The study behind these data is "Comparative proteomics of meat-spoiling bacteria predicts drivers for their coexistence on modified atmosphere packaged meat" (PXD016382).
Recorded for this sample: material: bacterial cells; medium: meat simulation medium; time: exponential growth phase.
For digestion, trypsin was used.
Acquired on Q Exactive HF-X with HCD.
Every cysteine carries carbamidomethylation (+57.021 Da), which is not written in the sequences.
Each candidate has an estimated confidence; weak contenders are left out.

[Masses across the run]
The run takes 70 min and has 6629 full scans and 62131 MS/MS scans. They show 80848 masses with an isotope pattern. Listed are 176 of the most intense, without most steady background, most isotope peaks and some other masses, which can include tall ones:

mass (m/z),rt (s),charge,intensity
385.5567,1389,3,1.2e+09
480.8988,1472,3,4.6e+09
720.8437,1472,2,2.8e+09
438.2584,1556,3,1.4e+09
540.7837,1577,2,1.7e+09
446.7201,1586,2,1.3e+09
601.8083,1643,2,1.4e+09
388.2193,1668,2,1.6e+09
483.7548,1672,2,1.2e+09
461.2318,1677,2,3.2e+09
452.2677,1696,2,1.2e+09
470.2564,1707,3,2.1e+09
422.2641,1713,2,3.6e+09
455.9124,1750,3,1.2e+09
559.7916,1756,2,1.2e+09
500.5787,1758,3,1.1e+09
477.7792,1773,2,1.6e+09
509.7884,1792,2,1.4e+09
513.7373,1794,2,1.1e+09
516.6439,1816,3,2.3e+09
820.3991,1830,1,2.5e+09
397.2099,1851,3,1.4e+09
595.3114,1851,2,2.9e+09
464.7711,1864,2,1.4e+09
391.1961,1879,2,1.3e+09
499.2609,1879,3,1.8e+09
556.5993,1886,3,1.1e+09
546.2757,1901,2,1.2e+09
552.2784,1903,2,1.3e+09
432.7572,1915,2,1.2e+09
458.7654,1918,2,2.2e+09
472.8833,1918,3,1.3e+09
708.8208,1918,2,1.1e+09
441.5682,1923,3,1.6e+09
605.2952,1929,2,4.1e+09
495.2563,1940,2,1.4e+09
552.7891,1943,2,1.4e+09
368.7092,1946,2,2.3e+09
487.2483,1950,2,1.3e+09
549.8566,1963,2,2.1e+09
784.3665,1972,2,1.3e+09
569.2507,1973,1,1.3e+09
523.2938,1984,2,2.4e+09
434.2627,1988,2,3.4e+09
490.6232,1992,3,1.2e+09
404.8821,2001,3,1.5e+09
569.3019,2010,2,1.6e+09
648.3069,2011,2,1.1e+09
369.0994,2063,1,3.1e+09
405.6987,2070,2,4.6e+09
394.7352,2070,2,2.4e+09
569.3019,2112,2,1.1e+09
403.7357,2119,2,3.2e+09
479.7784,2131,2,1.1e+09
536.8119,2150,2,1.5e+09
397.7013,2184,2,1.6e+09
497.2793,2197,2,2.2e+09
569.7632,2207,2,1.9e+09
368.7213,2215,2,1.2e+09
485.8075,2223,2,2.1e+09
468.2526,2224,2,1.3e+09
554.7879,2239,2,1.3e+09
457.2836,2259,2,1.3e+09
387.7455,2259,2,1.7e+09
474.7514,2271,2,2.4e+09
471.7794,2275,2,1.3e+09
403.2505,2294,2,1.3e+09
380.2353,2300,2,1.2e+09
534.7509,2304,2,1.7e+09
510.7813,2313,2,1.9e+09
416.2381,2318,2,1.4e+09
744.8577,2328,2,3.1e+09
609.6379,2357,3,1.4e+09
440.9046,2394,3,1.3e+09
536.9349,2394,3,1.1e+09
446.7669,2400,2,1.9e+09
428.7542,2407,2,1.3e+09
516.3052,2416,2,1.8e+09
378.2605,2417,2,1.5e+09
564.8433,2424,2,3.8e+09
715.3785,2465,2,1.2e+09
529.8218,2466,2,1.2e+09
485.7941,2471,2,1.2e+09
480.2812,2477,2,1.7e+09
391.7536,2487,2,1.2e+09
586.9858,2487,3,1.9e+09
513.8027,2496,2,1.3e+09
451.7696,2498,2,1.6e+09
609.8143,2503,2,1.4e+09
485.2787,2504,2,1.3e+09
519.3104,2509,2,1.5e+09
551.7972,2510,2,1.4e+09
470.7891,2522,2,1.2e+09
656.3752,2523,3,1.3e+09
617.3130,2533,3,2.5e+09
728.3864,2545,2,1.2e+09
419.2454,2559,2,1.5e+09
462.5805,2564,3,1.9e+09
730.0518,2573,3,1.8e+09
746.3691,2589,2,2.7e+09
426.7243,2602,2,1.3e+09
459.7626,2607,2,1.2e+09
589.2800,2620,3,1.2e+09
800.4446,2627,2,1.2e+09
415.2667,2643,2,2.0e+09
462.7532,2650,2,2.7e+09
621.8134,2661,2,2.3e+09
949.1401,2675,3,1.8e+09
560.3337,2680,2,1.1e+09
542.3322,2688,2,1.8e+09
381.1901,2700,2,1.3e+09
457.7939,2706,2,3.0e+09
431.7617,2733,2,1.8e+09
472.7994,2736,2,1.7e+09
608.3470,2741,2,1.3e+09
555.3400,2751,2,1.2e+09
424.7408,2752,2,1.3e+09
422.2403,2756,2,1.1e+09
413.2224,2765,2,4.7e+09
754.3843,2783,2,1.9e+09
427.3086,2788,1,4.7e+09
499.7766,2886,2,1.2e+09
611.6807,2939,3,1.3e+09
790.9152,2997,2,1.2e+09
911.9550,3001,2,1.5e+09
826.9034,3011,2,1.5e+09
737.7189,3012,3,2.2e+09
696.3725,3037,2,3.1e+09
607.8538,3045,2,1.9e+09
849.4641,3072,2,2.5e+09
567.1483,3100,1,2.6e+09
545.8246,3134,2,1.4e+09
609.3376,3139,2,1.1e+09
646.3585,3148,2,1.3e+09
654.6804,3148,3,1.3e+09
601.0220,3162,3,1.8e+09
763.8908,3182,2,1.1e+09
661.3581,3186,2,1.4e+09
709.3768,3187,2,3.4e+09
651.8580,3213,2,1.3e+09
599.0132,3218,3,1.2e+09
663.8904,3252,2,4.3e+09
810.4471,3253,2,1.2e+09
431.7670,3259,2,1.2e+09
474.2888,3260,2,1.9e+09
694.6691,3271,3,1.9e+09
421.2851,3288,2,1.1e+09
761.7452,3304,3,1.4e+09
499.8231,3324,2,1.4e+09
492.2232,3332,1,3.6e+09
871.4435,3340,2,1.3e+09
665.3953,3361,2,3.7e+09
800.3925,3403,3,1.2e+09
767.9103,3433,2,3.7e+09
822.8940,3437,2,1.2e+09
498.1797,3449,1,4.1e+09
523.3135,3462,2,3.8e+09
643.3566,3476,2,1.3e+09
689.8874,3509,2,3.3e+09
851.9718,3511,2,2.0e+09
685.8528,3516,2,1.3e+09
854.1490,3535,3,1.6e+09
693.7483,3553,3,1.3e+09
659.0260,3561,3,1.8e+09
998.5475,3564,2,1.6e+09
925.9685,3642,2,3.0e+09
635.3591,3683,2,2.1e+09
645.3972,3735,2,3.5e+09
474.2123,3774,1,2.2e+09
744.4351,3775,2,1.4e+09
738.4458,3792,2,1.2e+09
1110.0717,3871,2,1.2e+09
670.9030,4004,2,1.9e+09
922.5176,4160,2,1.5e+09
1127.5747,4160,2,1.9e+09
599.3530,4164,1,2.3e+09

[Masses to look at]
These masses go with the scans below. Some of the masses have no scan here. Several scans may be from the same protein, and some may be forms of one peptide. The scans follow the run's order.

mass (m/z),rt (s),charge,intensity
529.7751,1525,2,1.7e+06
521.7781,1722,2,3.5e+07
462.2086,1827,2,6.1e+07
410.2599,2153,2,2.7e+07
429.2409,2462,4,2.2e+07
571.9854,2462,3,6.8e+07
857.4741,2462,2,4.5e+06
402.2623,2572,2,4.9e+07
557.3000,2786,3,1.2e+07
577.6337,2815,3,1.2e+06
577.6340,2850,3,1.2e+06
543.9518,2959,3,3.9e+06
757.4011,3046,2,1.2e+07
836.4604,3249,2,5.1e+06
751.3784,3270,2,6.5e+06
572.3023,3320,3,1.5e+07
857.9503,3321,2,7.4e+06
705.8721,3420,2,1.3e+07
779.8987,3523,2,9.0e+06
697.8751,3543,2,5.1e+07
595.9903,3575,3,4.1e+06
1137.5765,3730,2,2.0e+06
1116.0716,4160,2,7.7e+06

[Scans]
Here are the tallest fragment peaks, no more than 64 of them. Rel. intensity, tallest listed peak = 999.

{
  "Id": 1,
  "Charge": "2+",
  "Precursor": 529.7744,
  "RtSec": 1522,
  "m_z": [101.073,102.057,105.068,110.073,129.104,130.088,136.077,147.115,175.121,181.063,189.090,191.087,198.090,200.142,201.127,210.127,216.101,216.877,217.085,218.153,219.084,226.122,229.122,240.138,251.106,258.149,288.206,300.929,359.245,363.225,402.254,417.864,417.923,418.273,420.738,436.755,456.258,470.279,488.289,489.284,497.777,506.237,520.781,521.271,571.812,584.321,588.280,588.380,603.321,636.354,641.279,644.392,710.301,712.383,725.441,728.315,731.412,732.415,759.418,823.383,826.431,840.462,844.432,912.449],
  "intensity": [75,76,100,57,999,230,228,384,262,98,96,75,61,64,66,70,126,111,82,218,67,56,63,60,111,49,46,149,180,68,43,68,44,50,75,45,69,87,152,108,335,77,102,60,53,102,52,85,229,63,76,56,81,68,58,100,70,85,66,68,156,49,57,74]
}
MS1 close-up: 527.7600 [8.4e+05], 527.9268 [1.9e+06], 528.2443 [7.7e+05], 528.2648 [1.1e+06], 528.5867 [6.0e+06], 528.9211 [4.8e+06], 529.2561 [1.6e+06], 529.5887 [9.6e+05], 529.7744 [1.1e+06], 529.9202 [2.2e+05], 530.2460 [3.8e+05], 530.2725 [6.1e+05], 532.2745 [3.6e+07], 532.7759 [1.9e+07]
Call: M[+15.9949]ADHAVSIAK
Confidence: 0.99
From: Phosphate-specific transport system accessory protein PhoU (phoU, A0AAW9K502)
Peak assignments: 147.115 y1, 218.153 y2, 418.273 y4, 588.380 y6, 725.441 y7, 363.225 y7^2+, 840.462 y8, 420.738 y8^2+, 456.258 y9^2+, 219.084 b2, 641.279 b6, 728.315 b7, 129.104 y1-H2O, 130.088 y1-NH3, 200.142 y2-H2O, 201.127 y2-NH3, 710.301 b7-H2O, 823.383 b8-H2O, 191.087 a2, 497.777 precursor-CH4SO^2+, 240.138 internal AVS-H2O, 258.149 internal AVS, 110.073 Imm-H

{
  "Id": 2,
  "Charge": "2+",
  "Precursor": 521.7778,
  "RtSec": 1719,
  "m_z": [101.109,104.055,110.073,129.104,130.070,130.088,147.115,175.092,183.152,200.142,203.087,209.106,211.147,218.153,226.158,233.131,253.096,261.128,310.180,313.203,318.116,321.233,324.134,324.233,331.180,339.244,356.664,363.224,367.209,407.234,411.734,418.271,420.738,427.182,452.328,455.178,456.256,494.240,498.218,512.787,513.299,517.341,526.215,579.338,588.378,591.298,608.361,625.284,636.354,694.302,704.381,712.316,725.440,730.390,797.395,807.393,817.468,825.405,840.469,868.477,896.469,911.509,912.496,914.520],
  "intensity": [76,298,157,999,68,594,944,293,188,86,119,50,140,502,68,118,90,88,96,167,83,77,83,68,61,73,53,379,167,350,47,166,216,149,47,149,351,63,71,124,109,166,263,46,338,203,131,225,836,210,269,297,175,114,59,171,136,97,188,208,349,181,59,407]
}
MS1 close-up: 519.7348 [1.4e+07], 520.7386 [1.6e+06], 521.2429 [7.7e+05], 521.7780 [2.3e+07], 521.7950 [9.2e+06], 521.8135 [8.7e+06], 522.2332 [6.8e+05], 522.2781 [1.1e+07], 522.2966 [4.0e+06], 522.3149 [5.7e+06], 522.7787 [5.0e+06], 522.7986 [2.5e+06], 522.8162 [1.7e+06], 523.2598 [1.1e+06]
Relative to scan 1, this peptide measures about 15.99 Da lighter. Recurring here: that scan's y2, y4, y6, y7, y7^2+, y8, y8^2+ and y9^2+. Shifted by that mass: that scan's b2 to 203.087, b6 to 625.284, b7 to 712.316.
Call: MADHAVSIAK
Confidence: 0.99
From: Phosphate-specific transport system accessory protein PhoU (phoU, A0AAW9K502)
Peak assignments: 147.115 y1, 218.153 y2, 418.271 y4, 517.341 y5, 588.378 y6, 725.440 y7, 363.224 y7^2+, 840.469 y8, 420.738 y8^2+, 911.509 y9, 456.256 y9^2+, 203.087 b2, 318.116 b3, 455.178 b4, 526.215 b5, 625.284 b6, 712.316 b7, 356.664 b7^2+, 825.405 b8, 129.104 y1-H2O, 130.088 y1-NH3, 200.142 y2-H2O, 411.734 y8-H2O^2+, 694.302 b7-H2O, 807.393 b8-H2O, 175.092 a2, 427.182 a4, 498.218 a5, 209.106 internal HA, 253.096 internal DH, 324.134 internal ADH, 101.109 Imm-K, 104.055 Imm-M, 110.073 Imm-H
Probably mixed in: GVRPPEPYK [z=2] - 310.180 y2, 313.203 b3, 407.234 y3, 636.354 b6, 730.390 y6, 896.469 b8

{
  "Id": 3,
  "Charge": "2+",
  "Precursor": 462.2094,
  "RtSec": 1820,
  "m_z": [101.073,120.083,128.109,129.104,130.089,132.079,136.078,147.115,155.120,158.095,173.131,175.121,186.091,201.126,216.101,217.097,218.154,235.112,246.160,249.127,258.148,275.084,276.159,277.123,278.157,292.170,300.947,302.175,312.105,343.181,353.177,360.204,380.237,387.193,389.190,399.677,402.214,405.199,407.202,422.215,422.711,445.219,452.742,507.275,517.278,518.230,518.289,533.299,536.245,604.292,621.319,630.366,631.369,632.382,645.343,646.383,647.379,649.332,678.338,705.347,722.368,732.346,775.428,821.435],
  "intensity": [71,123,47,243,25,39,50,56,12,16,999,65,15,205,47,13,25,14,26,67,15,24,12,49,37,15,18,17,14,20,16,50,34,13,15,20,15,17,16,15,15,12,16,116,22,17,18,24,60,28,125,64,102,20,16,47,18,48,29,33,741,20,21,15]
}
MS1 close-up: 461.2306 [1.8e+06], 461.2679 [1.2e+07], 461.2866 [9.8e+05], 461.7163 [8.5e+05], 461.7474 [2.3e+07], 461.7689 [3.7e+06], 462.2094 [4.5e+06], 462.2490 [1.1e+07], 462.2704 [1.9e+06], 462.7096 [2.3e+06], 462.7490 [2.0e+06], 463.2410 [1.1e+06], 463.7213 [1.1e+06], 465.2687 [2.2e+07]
Call: NCIEEMK
Confidence: 0.90
From: Phosphate-specific transport system accessory protein PhoU (phoU, A0AAW9K502)
Peak assignments: 147.115 y1, 278.157 y2, 407.202 y3, 536.245 y4, 649.332 y5, 275.084 b2, 129.104 y1-H2O, 130.089 y1-NH3, 389.190 y3-H2O, 518.230 y4-H2O

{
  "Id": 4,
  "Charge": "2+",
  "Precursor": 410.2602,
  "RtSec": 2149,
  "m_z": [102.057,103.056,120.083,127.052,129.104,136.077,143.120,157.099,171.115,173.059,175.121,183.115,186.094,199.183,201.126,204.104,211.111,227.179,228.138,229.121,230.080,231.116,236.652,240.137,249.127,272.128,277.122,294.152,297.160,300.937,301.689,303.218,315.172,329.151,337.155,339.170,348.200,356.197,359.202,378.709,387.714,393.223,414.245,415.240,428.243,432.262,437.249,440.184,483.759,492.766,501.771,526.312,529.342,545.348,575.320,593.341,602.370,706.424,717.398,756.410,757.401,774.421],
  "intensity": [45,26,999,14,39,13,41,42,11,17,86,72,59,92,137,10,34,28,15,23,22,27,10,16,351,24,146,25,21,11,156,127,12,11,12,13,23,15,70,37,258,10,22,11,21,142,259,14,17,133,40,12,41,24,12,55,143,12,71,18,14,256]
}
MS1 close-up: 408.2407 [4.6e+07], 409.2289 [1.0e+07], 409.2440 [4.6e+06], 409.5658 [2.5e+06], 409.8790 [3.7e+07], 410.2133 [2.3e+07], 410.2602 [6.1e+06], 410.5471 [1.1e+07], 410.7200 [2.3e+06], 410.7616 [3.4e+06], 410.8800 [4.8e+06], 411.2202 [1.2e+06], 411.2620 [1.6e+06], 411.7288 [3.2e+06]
Call: IIVTVM[+15.9949]K
Confidence: 0.90
From: Phosphate-specific transport system accessory protein PhoU (phoU, A0AAW9K502)
Peak assignments: 294.152 y2, 393.223 y3, 593.341 y5, 706.424 y6, 227.179 b2, 129.104 y1-H2O, 277.122 y2-NH3, 529.342 y5-CH4SO, 199.183 a2

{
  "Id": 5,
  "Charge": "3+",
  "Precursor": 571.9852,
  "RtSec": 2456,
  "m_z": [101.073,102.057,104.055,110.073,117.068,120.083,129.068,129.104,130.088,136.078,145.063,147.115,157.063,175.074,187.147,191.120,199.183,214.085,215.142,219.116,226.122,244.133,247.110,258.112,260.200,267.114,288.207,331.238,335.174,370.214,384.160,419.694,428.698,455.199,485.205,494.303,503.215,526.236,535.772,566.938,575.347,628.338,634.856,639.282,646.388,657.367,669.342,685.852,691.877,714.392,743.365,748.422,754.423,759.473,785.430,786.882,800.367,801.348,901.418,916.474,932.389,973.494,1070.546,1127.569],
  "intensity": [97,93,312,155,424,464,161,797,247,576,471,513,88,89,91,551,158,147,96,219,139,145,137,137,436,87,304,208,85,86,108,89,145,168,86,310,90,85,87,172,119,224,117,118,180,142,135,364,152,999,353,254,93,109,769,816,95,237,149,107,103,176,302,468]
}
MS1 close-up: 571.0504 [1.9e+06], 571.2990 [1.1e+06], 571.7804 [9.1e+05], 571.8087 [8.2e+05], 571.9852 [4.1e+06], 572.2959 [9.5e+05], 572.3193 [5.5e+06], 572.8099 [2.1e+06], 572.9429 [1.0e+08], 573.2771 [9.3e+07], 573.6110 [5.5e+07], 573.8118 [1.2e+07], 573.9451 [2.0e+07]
Call: AFINHDKELASEVIK
Confidence: 0.99
From: Phosphate-specific transport system accessory protein PhoU (phoU, A0AAW9K502)
Peak assignments: 147.115 y1, 260.200 y2, 575.347 y5, 646.388 y6, 759.473 y7, 634.856 y11^2+, 691.877 y12^2+, 748.422 y13^2+, 219.116 b2, 129.104 y1-H2O, 130.088 y1-NH3, 669.342 b12-H2O^2+, 191.120 a2, 102.057 Imm-E, 110.073 Imm-H, 120.083 Imm-F
Probably mixed in: GSSDDKGPGMAGYYALK [z=3] - 145.063 b2, 331.238 y3, 494.303 y4, 657.367 y5, 714.392 y6, 785.430 y7, 801.348 b9, 916.474 y8, 932.389 b10, 973.494 y9, 1070.546 y10, 1127.569 y11

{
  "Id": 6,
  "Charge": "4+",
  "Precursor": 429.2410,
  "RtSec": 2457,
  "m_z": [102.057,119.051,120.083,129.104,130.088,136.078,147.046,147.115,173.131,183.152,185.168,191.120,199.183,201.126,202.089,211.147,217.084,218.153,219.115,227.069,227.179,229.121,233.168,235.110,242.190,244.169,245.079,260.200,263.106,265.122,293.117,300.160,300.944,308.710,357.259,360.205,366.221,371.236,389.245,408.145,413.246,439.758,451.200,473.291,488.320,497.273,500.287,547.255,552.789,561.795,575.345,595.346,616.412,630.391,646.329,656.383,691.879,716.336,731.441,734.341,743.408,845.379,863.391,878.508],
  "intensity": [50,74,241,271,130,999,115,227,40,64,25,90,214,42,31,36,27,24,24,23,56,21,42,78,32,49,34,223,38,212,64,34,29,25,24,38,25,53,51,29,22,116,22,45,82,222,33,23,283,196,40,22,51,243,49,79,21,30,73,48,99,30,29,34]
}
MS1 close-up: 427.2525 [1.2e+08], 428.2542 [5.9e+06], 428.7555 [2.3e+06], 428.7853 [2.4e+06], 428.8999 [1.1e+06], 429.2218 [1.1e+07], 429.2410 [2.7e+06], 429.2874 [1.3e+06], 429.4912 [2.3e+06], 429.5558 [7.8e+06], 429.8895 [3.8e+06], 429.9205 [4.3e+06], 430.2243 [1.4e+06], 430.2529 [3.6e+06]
The same neutral mass as scan 5, in a different charge state and at about the same time. Recurring here: scan 5's b2, y1, y2, y5 and y12^2+.
Call: AFINHDKELASEVIK
Confidence: 0.90
From: Phosphate-specific transport system accessory protein PhoU (phoU, A0AAW9K502)
Peak assignments: 147.115 y1, 260.200 y2, 575.345 y5, 691.879 y12^2+, 219.115 b2, 129.104 y1-H2O, 130.088 y1-NH3, 242.190 y2-H2O, 371.236 y7-H2O^2+, 561.795 b10-NH3^2+, 191.120 a2, 102.057 Imm-E, 120.083 Imm-F
Probably mixed in: YEDFDKVELK [z=3] - 293.117 b2, 389.245 y3, 408.145 b3, 616.412 y5, 731.441 y6, 878.508 y7

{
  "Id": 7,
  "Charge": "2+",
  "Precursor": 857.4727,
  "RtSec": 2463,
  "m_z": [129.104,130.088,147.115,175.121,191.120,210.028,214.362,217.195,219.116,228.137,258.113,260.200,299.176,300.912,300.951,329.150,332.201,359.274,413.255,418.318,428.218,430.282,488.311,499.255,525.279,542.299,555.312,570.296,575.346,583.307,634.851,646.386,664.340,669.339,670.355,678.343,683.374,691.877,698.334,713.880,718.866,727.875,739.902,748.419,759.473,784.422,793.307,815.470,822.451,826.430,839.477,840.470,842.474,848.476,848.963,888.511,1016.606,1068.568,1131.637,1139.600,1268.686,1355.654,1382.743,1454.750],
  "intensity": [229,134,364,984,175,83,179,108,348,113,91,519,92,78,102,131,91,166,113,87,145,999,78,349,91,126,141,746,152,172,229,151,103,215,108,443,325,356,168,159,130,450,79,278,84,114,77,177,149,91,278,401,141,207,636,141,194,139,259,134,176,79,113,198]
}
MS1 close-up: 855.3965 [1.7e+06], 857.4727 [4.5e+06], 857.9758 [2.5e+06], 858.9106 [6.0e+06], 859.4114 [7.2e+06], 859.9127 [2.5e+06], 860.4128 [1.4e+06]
Same neutral mass as scan 5, in a different charge state and at about the same time. Shared peaks include that scan's y1, y2, y5, y6, y7, y11^2+, y12^2+ and y13^2+.
Call: AFINHDKELASEVIK
Confidence: 0.99
From: Phosphate-specific transport system accessory protein PhoU (phoU, A0AAW9K502)
Peak assignments: 147.115 y1, 260.200 y2, 359.274 y3, 488.311 y4, 575.346 y5, 646.386 y6, 759.473 y7, 888.511 y8, 1016.606 y9, 1131.637 y10, 1268.686 y11, 634.851 y11^2+, 1382.743 y12, 691.877 y12^2+, 748.419 y13^2+, 219.116 b2, 332.201 b3, 583.307 b5, 698.334 b6, 826.430 b7, 1068.568 b9, 1139.600 b10, 570.296 b10^2+, 678.343 b12^2+, 1454.750 b13, 727.875 b13^2+, 784.422 b14^2+, 129.104 y1-H2O, 130.088 y1-NH3, 739.902 y13-NH3^2+, 669.339 b12-H2O^2+, 718.866 b13-H2O^2+, 191.120 a2, 555.312 a5, 848.476 precursor-H2O^2+, 848.963 precursor-NH3^2+, 228.137 internal IN

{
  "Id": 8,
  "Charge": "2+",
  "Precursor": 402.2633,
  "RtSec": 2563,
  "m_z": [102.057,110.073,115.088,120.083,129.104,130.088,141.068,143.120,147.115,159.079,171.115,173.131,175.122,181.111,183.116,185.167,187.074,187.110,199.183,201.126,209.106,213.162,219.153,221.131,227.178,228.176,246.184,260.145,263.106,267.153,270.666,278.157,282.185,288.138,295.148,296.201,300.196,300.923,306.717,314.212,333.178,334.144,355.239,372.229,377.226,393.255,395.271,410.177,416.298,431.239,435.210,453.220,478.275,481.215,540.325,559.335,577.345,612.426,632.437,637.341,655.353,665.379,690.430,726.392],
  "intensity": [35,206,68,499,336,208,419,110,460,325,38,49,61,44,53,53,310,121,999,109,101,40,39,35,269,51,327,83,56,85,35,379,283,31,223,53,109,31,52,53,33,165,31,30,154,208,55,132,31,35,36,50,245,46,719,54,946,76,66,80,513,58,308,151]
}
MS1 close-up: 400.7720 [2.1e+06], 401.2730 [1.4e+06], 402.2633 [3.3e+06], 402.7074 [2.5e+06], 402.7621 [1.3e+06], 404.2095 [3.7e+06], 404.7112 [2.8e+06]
Against scan 4, this peptide measures about 15.99 Da lighter. Shared peaks include scan 4's b2. Shifted by that mass: scan 4's y2 to 278.157, y3 to 377.226, y5 to 577.345, y6 to 690.430.
Call: IIVTVMK
Confidence: 0.99
From: Phosphate-specific transport system accessory protein PhoU (phoU, A0AAW9K502)
Peak assignments: 147.115 y1, 278.157 y2, 377.226 y3, 478.275 y4, 577.345 y5, 690.430 y6, 227.178 b2, 129.104 y1-H2O, 130.088 y1-NH3, 260.145 y2-H2O, 559.335 y5-H2O, 199.183 a2, 393.255 precursor-H2O^2+, 282.185 internal VTV-H2O, 296.201 internal IVT-H2O, 300.196 internal VTV, 314.212 internal IVT, 431.239 internal VTVM

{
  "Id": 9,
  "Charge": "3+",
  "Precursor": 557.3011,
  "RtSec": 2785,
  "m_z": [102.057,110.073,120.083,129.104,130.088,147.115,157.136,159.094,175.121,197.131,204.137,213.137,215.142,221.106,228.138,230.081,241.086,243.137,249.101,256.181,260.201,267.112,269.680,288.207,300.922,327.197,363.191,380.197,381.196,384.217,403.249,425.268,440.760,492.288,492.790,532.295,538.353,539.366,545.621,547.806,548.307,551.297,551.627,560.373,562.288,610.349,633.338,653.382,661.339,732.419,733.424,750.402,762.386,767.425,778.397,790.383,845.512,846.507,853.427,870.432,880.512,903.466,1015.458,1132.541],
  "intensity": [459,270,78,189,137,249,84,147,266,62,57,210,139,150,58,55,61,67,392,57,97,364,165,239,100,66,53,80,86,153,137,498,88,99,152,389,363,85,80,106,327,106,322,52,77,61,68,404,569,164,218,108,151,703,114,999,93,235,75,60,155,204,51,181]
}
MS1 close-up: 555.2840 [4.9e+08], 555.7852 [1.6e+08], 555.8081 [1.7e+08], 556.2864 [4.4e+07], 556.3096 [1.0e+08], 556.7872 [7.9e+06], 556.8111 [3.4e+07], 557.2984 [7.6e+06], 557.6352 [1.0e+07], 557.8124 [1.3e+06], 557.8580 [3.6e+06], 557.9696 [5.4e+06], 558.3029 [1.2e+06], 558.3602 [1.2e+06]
Call: RVFEEELNDLHLR
Confidence: 0.99
From: Phosphate-specific transport system accessory protein PhoU (phoU, A0AAW9K502)
Peak assignments: 175.121 y1, 288.207 y2, 425.268 y3, 213.137 y3^2+, 538.353 y4, 269.680 y4^2+, 653.382 y5, 327.197 y5^2+, 767.425 y6, 384.217 y6^2+, 880.512 y7, 440.760 y7^2+, 256.181 b2, 403.249 b3, 532.295 b4, 661.339 b5, 790.383 b6, 903.466 b7, 1132.541 b9, 750.402 y6-NH3, 762.386 a6, 551.297 precursor-H2O^3+, 551.627 precursor-NH3^3+, 215.142 internal EL-CO, 228.138 internal LN, 230.081 internal ND, 243.137 internal EL, 102.057 Imm-E, 110.073 Imm-H, 120.083 Imm-F

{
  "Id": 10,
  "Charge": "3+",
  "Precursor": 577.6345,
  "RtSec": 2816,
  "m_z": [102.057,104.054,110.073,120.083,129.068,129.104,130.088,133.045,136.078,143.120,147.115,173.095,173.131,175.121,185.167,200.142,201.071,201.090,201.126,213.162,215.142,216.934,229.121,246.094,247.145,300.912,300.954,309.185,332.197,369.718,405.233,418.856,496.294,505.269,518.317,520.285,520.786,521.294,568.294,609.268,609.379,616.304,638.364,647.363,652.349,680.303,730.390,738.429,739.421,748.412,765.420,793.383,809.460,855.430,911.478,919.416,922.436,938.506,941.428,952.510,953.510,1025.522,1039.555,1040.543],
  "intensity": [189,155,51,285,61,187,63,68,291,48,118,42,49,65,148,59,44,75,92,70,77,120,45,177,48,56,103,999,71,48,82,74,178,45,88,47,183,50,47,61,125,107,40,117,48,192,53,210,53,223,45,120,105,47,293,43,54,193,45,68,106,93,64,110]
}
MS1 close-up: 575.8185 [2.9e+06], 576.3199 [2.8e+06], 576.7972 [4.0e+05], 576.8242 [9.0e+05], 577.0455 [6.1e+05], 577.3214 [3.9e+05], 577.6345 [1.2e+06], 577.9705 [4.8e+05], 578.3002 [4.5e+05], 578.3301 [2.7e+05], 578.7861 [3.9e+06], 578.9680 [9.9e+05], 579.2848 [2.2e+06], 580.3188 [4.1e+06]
Call: RIPEIEAEIAEM[+15.9949]ADK
Confidence: 0.99
From: Phosphate-specific transport system accessory protein PhoU (phoU, A0AAW9K502)
Peak assignments: 147.115 y1, 609.268 y5, 680.303 y6, 793.383 y7, 922.436 y8, 496.294 b4, 609.379 b5, 738.429 b6, 369.718 b6^2+, 809.460 b7, 405.233 b7^2+, 938.506 b8, 129.104 y1-H2O, 130.088 y1-NH3, 616.304 y6-CH4SO, 175.121 b3-H2O^2+, 102.057 Imm-E, 104.054 Imm-M

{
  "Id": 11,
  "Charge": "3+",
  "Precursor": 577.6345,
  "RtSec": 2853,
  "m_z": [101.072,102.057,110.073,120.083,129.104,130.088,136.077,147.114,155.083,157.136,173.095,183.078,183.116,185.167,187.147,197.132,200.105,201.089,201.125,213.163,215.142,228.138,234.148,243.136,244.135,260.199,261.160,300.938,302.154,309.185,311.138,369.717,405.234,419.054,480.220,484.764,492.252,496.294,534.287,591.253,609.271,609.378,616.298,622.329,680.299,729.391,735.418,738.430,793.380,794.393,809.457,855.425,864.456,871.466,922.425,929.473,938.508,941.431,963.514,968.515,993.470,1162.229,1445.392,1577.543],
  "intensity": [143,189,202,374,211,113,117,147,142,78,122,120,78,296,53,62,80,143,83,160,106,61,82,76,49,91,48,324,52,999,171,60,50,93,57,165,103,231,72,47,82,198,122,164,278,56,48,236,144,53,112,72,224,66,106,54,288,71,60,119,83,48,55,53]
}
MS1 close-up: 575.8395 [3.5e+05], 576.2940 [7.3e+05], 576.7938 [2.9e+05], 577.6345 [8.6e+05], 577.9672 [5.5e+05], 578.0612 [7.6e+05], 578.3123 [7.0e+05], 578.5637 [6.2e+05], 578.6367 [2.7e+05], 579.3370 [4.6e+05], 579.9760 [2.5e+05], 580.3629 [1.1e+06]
Same precursor as scan 10. Recurring here: scan 10's b7, b7^2+, b8, y1, y5, y6, y7 and y8.
Call: RIPEIEAEIAEM[+15.9949]ADK
Confidence: 0.99
From: Phosphate-specific transport system accessory protein PhoU (phoU, A0AAW9K502)
Peak assignments: 147.114 y1, 480.220 y4, 609.271 y5, 680.299 y6, 793.380 y7, 922.425 y8, 993.470 y9, 496.294 b4, 609.378 b5, 738.430 b6, 369.717 b6^2+, 809.457 b7, 405.234 b7^2+, 938.508 b8, 129.104 y1-H2O, 130.088 y1-NH3, 244.135 y2-H2O, 591.253 y5-H2O, 616.298 y6-CH4SO, 729.391 y7-CH4SO, 929.473 y9-CH4SO, 102.057 Imm-E

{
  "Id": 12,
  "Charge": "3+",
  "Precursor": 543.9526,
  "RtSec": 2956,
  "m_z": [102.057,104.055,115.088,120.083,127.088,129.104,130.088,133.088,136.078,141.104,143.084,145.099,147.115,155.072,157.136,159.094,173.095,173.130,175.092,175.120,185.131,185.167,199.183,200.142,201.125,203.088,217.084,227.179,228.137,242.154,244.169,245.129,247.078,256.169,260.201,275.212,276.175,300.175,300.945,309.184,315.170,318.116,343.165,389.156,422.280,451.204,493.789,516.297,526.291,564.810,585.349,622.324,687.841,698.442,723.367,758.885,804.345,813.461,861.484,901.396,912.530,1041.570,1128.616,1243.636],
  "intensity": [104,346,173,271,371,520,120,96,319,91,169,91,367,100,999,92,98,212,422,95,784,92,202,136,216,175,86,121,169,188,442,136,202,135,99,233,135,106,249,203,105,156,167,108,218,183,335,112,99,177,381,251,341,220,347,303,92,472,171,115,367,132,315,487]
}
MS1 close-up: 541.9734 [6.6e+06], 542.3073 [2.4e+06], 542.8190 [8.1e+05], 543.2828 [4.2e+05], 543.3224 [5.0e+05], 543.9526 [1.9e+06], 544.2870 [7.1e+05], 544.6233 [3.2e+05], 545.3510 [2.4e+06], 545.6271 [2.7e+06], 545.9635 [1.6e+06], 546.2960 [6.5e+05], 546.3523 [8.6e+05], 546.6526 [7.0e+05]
Call: IAAMDSEVDIYFKK
Confidence: 0.99
From: Phosphate-specific transport system accessory protein PhoU (phoU, A0AAW9K502)
Peak assignments: 147.115 y1, 275.212 y2, 422.280 y3, 585.349 y4, 698.442 y5, 813.461 y6, 912.530 y7, 1041.570 y8, 1128.616 y9, 564.810 y9^2+, 1243.636 y10, 622.324 y10^2+, 687.841 y11^2+, 723.367 y12^2+, 758.885 y13^2+, 185.131 b2, 256.169 b3, 129.104 y1-H2O, 130.088 y1-NH3, 157.136 a2, 115.088 internal AA-CO, 143.084 internal AA, 175.092 internal AM-CO, 203.088 internal AM, 217.084 internal SE, 247.078 internal MD, 276.175 internal FK, 318.116 internal AMD, 389.156 internal AAMD, 102.057 Imm-E, 104.055 Imm-M, 120.083 Imm-F, 136.078 Imm-Y

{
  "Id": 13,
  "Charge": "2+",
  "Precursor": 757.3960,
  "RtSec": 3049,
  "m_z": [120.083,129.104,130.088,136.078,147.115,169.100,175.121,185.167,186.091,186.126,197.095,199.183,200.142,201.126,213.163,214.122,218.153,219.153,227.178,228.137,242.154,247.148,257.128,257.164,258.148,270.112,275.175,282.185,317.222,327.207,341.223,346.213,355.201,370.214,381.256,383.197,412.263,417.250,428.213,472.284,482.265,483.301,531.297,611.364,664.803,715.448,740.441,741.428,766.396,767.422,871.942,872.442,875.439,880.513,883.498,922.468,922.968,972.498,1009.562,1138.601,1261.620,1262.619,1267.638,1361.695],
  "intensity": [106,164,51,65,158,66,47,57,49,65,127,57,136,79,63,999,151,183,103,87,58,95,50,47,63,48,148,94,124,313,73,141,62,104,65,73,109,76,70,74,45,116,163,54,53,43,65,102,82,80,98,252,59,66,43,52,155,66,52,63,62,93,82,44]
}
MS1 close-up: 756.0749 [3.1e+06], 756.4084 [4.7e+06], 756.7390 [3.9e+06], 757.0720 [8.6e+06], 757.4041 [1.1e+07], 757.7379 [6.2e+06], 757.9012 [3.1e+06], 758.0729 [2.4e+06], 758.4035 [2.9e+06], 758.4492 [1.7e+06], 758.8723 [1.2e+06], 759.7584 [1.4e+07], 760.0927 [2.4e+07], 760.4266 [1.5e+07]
Compared with scan 9, this peptide measures about 156.10 Da lighter. The peaks in common include scan 9's y1, y6 and y7. Shifted by that mass: that scan's b3 to 247.148 (b2 here).
Call: VFEEELNDLHLR
Confidence: 0.90
From: Phosphate-specific transport system accessory protein PhoU (phoU, A0AAW9K502)
Peak assignments: 175.121 y1, 767.422 y6, 880.513 y7, 1009.562 y8, 1138.601 y9, 1267.638 y10, 247.148 b2, 219.153 a2, 120.083 Imm-F

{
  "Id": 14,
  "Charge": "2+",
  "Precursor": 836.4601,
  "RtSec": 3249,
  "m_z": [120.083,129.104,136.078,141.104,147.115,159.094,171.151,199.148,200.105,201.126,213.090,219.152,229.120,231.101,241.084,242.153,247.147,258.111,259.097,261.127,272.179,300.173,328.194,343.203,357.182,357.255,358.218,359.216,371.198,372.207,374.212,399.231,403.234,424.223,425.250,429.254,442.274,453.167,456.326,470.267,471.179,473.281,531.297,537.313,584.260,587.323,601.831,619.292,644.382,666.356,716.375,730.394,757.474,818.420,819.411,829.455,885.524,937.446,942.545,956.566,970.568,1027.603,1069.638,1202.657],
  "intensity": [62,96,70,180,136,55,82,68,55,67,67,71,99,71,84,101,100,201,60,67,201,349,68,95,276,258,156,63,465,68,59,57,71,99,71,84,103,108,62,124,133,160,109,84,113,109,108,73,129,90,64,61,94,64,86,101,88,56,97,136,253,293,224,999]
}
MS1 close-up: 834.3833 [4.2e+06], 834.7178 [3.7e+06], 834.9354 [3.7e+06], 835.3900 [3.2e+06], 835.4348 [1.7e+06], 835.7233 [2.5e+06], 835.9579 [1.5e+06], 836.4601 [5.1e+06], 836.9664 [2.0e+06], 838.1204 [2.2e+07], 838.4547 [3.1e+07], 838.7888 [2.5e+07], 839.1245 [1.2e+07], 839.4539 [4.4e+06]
Call: LDAAVPYLLENPQTK
Confidence: 0.99
From: YdcF family protein (RAK27_10565, A0AAW9K3K0)
Peak assignments: 147.115 y1, 473.281 y4, 587.323 y5, 829.455 y7, 942.545 y8, 1202.657 y10, 601.831 y10^2+, 229.120 b2, 371.198 b4, 470.267 b5, 730.394 b7, 956.566 b9, 129.104 y1-H2O, 201.126 a2, 343.203 a4, 442.274 a5, 242.153 internal AAV, 258.111 internal DAA, 357.182 internal LEN, 374.212 internal PYL, 136.078 Imm-Y

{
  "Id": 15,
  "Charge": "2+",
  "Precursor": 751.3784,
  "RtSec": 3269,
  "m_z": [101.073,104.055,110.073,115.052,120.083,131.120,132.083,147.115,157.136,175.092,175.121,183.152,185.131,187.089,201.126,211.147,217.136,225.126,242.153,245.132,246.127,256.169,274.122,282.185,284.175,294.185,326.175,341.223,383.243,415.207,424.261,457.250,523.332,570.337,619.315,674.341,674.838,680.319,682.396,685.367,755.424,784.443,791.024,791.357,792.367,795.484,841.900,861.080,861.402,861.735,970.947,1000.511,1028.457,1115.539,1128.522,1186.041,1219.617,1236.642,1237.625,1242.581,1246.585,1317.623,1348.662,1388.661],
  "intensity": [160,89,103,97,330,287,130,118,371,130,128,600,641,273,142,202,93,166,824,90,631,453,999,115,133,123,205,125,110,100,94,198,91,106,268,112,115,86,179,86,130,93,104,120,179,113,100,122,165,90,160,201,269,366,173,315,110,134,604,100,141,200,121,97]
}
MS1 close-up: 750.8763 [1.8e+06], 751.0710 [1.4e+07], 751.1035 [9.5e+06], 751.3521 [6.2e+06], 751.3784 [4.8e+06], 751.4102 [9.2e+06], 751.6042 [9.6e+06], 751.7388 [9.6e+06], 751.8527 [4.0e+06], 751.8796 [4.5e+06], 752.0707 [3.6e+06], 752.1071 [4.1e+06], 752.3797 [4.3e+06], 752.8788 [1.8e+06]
Compared with scan 12, this peptide measures about 128.09 Da lighter. Shared peaks include that scan's b2, b3 and y1. Shifted by that mass: that scan's y3 to 294.185 (y2 here), y4 to 457.250 (y3 here), y5 to 570.337 (y4 here), y6 to 685.367 (y5 here), y9 to 1000.511 (y8 here).
Call: IAAMDSEVDIYFK
Confidence: 0.99
From: Phosphate-specific transport system accessory protein PhoU (phoU, A0AAW9K502)
Peak assignments: 147.115 y1, 294.185 y2, 457.250 y3, 570.337 y4, 685.367 y5, 1000.511 y8, 1115.539 y9, 1246.585 y10, 1317.623 y11, 1388.661 y12, 185.131 b2, 256.169 b3, 157.136 a2, 104.055 Imm-M, 120.083 Imm-F

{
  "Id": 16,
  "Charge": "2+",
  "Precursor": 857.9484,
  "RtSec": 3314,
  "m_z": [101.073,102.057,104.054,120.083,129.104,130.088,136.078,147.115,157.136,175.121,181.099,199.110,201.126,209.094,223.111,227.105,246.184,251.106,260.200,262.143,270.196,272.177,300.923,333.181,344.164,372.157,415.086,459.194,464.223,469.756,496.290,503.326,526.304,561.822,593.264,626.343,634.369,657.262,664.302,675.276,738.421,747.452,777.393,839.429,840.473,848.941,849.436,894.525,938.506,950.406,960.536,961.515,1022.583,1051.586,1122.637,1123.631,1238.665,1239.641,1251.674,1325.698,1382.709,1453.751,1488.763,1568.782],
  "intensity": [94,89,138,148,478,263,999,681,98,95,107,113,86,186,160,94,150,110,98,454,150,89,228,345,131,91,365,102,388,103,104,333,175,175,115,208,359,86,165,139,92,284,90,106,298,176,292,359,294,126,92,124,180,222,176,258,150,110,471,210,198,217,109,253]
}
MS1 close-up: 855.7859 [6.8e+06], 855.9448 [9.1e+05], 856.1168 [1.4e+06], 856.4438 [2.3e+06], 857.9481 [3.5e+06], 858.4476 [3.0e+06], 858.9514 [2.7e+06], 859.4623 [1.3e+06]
Against scan 10, the neutral mass is about 16.00 Da lighter. Shared peaks include scan 10's b4, b6, b8 and y1. Shifted by that mass: scan 10's y5 to 593.264, y6 to 664.302, y7 to 777.393.
Call: RIPEIEAEIAEMADK
Confidence: 0.99
From: Phosphate-specific transport system accessory protein PhoU (phoU, A0AAW9K502)
Peak assignments: 147.115 y1, 262.143 y2, 333.181 y3, 464.223 y4, 593.264 y5, 664.302 y6, 777.393 y7, 270.196 b2, 496.290 b4, 738.421 b6, 938.506 b8, 469.756 b8^2+, 1051.586 b9, 526.304 b9^2+, 1122.637 b10, 561.822 b10^2+, 1251.674 b11, 626.343 b11^2+, 1382.709 b12, 1453.751 b13, 1568.782 b14, 129.104 y1-H2O, 130.088 y1-NH3, 848.941 precursor-H2O^2+, 849.436 precursor-NH3^2+, 199.110 internal PE-CO, 209.094 internal PE-H2O, 227.105 internal PE, 102.057 Imm-E, 104.054 Imm-M

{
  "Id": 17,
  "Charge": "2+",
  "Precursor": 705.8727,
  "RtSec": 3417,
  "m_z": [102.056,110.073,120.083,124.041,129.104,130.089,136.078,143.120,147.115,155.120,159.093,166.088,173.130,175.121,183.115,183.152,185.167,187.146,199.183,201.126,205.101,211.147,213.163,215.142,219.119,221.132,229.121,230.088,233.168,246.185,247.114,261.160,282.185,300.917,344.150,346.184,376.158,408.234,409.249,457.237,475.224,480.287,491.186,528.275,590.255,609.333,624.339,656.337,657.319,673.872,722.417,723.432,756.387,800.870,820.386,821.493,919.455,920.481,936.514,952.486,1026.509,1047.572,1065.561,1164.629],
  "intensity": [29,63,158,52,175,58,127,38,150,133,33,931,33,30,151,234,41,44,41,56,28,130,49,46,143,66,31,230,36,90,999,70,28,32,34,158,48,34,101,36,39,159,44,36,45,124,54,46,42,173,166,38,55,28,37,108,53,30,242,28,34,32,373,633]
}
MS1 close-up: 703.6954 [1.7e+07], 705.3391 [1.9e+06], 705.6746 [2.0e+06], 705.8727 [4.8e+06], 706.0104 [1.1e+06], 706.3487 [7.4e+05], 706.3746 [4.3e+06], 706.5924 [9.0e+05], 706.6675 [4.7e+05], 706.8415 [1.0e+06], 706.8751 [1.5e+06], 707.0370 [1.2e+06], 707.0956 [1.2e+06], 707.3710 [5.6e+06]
Call: VM[+15.9949]VEDVLEAYVK
Confidence: 0.99
From: Phosphate-specific transport system accessory protein PhoU (phoU, A0AAW9K502)
Peak assignments: 147.115 y1, 246.185 y2, 409.249 y3, 480.287 y4, 609.333 y5, 722.417 y6, 821.493 y7, 936.514 y8, 1065.561 y9, 1164.629 y10, 656.337 y11^2+, 247.114 b2, 346.184 b3, 475.224 b4, 590.255 b5, 129.104 y1-H2O, 130.089 y1-NH3, 624.339 y11-CH4SO^2+, 183.115 b2-CH4SO, 282.185 b3-CH4SO, 219.119 a2, 673.872 precursor-CH4SO^2+, 185.167 internal VL-CO, 201.126 internal VE-CO, 213.163 internal VL, 229.121 internal VE, 344.150 internal VED, 376.158 internal M[+15.9949]VE, 457.237 internal EDVL, 491.186 internal M[+15.9949]VED, 102.056 Imm-E, 136.078 Imm-Y

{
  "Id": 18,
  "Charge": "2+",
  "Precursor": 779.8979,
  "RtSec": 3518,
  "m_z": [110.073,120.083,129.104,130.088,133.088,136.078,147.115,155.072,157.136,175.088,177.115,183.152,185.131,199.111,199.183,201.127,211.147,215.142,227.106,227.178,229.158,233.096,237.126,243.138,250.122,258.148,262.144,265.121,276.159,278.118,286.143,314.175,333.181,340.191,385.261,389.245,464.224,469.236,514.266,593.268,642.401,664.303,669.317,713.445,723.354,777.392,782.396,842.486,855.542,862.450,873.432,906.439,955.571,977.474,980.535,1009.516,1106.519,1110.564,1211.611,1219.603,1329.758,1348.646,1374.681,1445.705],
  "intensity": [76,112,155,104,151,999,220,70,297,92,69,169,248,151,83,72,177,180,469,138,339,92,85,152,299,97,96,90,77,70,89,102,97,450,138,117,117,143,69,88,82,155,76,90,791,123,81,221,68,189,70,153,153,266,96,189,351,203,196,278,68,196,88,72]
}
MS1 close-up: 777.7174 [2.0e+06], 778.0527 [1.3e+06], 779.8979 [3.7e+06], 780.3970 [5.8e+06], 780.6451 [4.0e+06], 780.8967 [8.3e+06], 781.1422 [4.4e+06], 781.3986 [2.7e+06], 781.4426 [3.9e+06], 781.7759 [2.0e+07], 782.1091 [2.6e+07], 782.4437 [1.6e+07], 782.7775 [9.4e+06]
Compared with scan 16, the neutral mass is about 156.10 Da lighter. Shared peaks include that scan's y1, y2, y3, y4, y5, y6 and y7. Moved by the same mass: scan 16's b4 to 340.191 (b3 here), b8 to 782.396 (b7 here).
Call: IPEIEAEIAEMADK
Confidence: 0.99
From: Phosphate-specific transport system accessory protein PhoU (phoU, A0AAW9K502)
Peak assignments: 147.115 y1, 262.144 y2, 333.181 y3, 464.224 y4, 593.268 y5, 664.303 y6, 777.392 y7, 906.439 y8, 977.474 y9, 1106.519 y10, 1219.603 y11, 1348.646 y12, 1445.705 y13, 723.354 y13^2+, 211.147 b2, 340.191 b3, 782.396 b7, 129.104 y1-H2O, 130.088 y1-NH3, 183.152 a2, 314.175 internal IEA, 469.236 internal PEIE, 669.317 internal PEIEAE

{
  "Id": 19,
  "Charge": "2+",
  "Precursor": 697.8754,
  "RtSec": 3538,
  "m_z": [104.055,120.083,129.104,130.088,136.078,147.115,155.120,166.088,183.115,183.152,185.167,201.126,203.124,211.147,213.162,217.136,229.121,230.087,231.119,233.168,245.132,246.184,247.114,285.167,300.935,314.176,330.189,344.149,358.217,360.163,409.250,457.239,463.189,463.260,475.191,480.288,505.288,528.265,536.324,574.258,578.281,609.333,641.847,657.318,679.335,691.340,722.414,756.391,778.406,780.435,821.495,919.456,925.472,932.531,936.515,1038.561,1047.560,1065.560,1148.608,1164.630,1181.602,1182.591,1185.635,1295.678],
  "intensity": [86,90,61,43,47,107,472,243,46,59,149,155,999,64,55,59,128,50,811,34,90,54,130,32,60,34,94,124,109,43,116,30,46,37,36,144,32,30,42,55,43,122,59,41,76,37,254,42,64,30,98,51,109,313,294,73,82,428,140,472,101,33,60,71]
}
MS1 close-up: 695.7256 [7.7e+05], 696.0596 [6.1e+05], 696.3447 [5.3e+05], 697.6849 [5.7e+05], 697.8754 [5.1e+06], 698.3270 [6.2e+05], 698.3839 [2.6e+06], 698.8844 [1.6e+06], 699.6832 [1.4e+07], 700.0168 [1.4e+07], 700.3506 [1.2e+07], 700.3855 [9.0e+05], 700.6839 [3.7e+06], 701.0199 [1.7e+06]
Relative to scan 17, this peptide measures about 15.99 Da lighter. Shared peaks include that scan's y3, y4, y5, y6, y7, y8, y9 and y10. Shifted by that mass: scan 17's b2 to 231.119, b3 to 330.189, b5 to 574.258.
Call: VMVEDVLEAYVK
Confidence: 0.99
From: Phosphate-specific transport system accessory protein PhoU (phoU, A0AAW9K502)
Peak assignments: 147.115 y1, 246.184 y2, 409.250 y3, 480.288 y4, 609.333 y5, 722.414 y6, 821.495 y7, 936.515 y8, 1065.560 y9, 1164.630 y10, 1295.678 y11, 231.119 b2, 330.189 b3, 574.258 b5, 129.104 y1-H2O, 130.088 y1-NH3, 463.260 y4-NH3, 203.124 a2, 185.167 internal VL-CO, 201.126 internal VE-CO, 213.162 internal VL, 229.121 internal VE, 314.176 internal LEA, 344.149 internal VED, 360.163 internal MVE, 475.191 internal MVED, 104.055 Imm-M, 136.078 Imm-Y
Probably mixed in: VM[+15.9949]TDPIADFLTR [z=2] - 247.114 b2, 463.189 b4, 536.324 y4, 932.531 y8, 1047.560 y9, 1148.608 y10

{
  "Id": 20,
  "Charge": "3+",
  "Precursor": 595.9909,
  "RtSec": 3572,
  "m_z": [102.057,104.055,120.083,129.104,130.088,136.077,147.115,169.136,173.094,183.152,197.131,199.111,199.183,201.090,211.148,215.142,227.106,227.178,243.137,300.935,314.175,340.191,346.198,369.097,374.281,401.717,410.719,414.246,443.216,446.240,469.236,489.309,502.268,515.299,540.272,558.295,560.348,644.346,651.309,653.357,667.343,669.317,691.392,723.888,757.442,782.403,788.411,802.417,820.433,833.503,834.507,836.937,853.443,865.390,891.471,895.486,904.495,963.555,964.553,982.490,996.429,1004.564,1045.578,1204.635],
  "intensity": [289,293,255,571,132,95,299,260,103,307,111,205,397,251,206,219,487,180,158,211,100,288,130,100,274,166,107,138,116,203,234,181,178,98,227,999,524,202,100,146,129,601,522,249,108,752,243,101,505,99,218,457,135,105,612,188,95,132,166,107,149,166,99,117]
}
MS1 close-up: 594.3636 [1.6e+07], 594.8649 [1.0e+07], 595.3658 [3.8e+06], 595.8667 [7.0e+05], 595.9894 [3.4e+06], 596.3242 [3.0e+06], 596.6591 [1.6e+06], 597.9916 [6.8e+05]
Compared with scan 18, this peptide measures about 227.17 Da heavier. Shared peaks include scan 18's b2, b3, b7 and y1. Shifted by that mass: scan 18's y2 to 489.309 (y4 here), y3 to 560.348 (y5 here), y4 to 691.392 (y6 here), y5 to 820.433 (y7 here), y6 to 891.471 (y8 here).
Call: IPEIEAEIAEMADKVK
Confidence: 0.99
From: Phosphate-specific transport system accessory protein PhoU (phoU, A0AAW9K502)
Peak assignments: 147.115 y1, 374.281 y3, 489.309 y4, 560.348 y5, 691.392 y6, 346.198 y6^2+, 820.433 y7, 410.719 y7^2+, 891.471 y8, 446.240 y8^2+, 1004.564 y9, 1204.635 y11, 667.343 y12^2+, 723.888 y13^2+, 788.411 y14^2+, 836.937 y15^2+, 211.148 b2, 340.191 b3, 653.357 b6, 782.403 b7, 895.486 b8, 129.104 y1-H2O, 130.088 y1-NH3, 802.417 y7-H2O, 401.717 y7-H2O^2+, 558.295 y10-H2O^2+, 183.152 a2, 173.094 internal EA-CO, 199.111 internal PE-CO, 201.090 internal EA, 215.142 internal EI-CO, 227.106 internal PE, 243.137 internal EI, 314.175 internal IEA, 443.216 internal EIEA, 469.236 internal PEIE, 540.272 internal PEIEA, 669.317 internal PEIEAE, 102.057 Imm-E, 104.055 Imm-M

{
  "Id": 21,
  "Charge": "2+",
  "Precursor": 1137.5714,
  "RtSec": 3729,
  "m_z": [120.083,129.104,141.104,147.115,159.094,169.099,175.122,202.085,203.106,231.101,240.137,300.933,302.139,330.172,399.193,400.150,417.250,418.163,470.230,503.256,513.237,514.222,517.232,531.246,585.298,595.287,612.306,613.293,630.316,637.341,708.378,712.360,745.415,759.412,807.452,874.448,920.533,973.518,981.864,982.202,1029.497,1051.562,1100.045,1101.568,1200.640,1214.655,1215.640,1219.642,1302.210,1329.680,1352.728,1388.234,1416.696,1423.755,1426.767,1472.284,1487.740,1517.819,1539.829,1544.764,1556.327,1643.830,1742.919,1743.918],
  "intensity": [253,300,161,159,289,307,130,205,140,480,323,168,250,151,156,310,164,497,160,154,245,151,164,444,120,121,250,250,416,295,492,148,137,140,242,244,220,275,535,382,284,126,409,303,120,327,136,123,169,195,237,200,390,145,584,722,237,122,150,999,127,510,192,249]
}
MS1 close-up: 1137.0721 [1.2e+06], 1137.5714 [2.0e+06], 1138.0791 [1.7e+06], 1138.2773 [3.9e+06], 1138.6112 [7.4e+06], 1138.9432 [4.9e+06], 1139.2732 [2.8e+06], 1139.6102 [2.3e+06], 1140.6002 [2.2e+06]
Call: SNSEIVVGASDYMLVAGYLER as its M+1 isotope
Confidence: 0.99
From: Phosphate-specific transport system accessory protein PhoU (phoU, A0AAW9K502)
Peak assignments: 175.122 y1, 417.250 y3, 637.341 y5, 708.378 y6, 807.452 y7, 920.533 y8, 1051.562 y9, 1214.655 y10, 1329.680 y11, 1416.696 y12, 1487.740 y13, 1544.764 y14, 1643.830 y15, 1742.919 y16, 202.085 b2, 418.163 b4, 531.246 b5, 630.316 b6, 400.150 b4-H2O, 513.237 b5-H2O, 514.222 b5-NH3, 612.306 b6-H2O, 613.293 b6-NH3, 712.360 b7-NH3, 503.256 a5, 330.172 internal SEI, 1743.918 y16 isotope

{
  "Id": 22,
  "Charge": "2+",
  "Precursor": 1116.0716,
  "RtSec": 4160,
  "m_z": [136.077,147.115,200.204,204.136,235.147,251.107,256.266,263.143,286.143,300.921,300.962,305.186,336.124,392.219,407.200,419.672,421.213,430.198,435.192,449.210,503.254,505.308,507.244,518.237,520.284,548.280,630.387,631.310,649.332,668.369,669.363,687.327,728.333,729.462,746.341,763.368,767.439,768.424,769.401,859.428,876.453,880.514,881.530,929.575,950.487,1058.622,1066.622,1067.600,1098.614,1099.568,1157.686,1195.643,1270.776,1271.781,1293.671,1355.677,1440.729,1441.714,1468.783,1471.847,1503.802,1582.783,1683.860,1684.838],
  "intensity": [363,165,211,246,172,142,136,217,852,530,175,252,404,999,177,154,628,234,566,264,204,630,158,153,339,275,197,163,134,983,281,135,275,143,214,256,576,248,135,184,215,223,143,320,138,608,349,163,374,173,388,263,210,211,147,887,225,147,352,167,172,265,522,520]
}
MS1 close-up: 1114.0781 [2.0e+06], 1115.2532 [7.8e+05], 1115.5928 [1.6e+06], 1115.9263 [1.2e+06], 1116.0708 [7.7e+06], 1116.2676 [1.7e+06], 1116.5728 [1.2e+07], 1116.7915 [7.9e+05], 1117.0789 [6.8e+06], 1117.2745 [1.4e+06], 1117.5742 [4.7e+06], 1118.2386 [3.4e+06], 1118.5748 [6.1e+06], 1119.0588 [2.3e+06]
Call: IGDYVTNICEWIVYLSTGK
Confidence: 0.99
From: Phosphate-specific transport system accessory protein PhoU (phoU, A0AAW9K502)
Peak assignments: 147.115 y1, 204.136 y2, 305.186 y3, 392.219 y4, 505.308 y5, 668.369 y6, 767.439 y7, 880.514 y8, 1066.622 y9, 1195.643 y10, 1355.677 y11, 1468.783 y12, 1582.783 y13, 1683.860 y14, 286.143 b3, 449.210 b4, 548.280 b5, 649.332 b6, 763.368 b7, 876.453 b8, 631.310 b6-H2O, 746.341 b7-NH3, 859.428 b8-NH3, 421.213 a4, 520.284 a5, 235.147 internal YV-CO, 263.143 internal YV, 336.124 internal GDY, 435.192 internal GDYV, 136.077 Imm-Y

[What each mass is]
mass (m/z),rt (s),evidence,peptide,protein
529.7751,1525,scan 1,M[+15.9949]ADHAVSIAK,phoU
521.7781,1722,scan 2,MADHAVSIAK,phoU
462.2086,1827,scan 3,NCIEEMK,phoU
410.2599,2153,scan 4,IIVTVM[+15.9949]K,phoU
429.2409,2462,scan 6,AFINHDKELASEVIK,phoU
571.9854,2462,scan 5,AFINHDKELASEVIK,phoU
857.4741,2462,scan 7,AFINHDKELASEVIK,phoU
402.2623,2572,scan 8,IIVTVMK,phoU
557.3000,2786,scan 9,RVFEEELNDLHLR,phoU
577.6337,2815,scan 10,RIPEIEAEIAEM[+15.9949]ADK,phoU
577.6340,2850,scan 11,RIPEIEAEIAEM[+15.9949]ADK,phoU
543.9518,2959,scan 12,IAAMDSEVDIYFKK,phoU
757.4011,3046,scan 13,VFEEELNDLHLR,phoU
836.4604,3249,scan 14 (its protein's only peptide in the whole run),LDAAVPYLLENPQTK,YdcF family protein (A0AAW9K3K0) (rests on one peptide)
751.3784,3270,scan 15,IAAMDSEVDIYFK,phoU
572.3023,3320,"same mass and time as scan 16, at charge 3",RIPEIEAEIAEMADK,phoU
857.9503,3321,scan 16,RIPEIEAEIAEMADK,phoU
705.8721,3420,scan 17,VM[+15.9949]VEDVLEAYVK,phoU
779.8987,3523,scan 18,IPEIEAEIAEMADK,phoU
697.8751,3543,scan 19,VMVEDVLEAYVK,phoU
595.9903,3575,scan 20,IPEIEAEIAEMADKVK,phoU
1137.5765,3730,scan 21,SNSEIVVGASDYMLVAGYLER as its M+1 isotope,phoU
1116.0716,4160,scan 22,IGDYVTNICEWIVYLSTGK,phoU

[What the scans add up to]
- Scans 1, 2, 3, 4, 5, 6, 7, 8, 9, 10, 11, 12, 13, 15, 16, 17, 18, 19, 20, 21 and 22: 14 peptides of Phosphate-specific transport system accessory protein PhoU (phoU, A0AAW9K502). These scans cover residues 3-15, 33-47, 79-85, 93-102, 112-140, 149-162 and 166-212 of its 222 residues.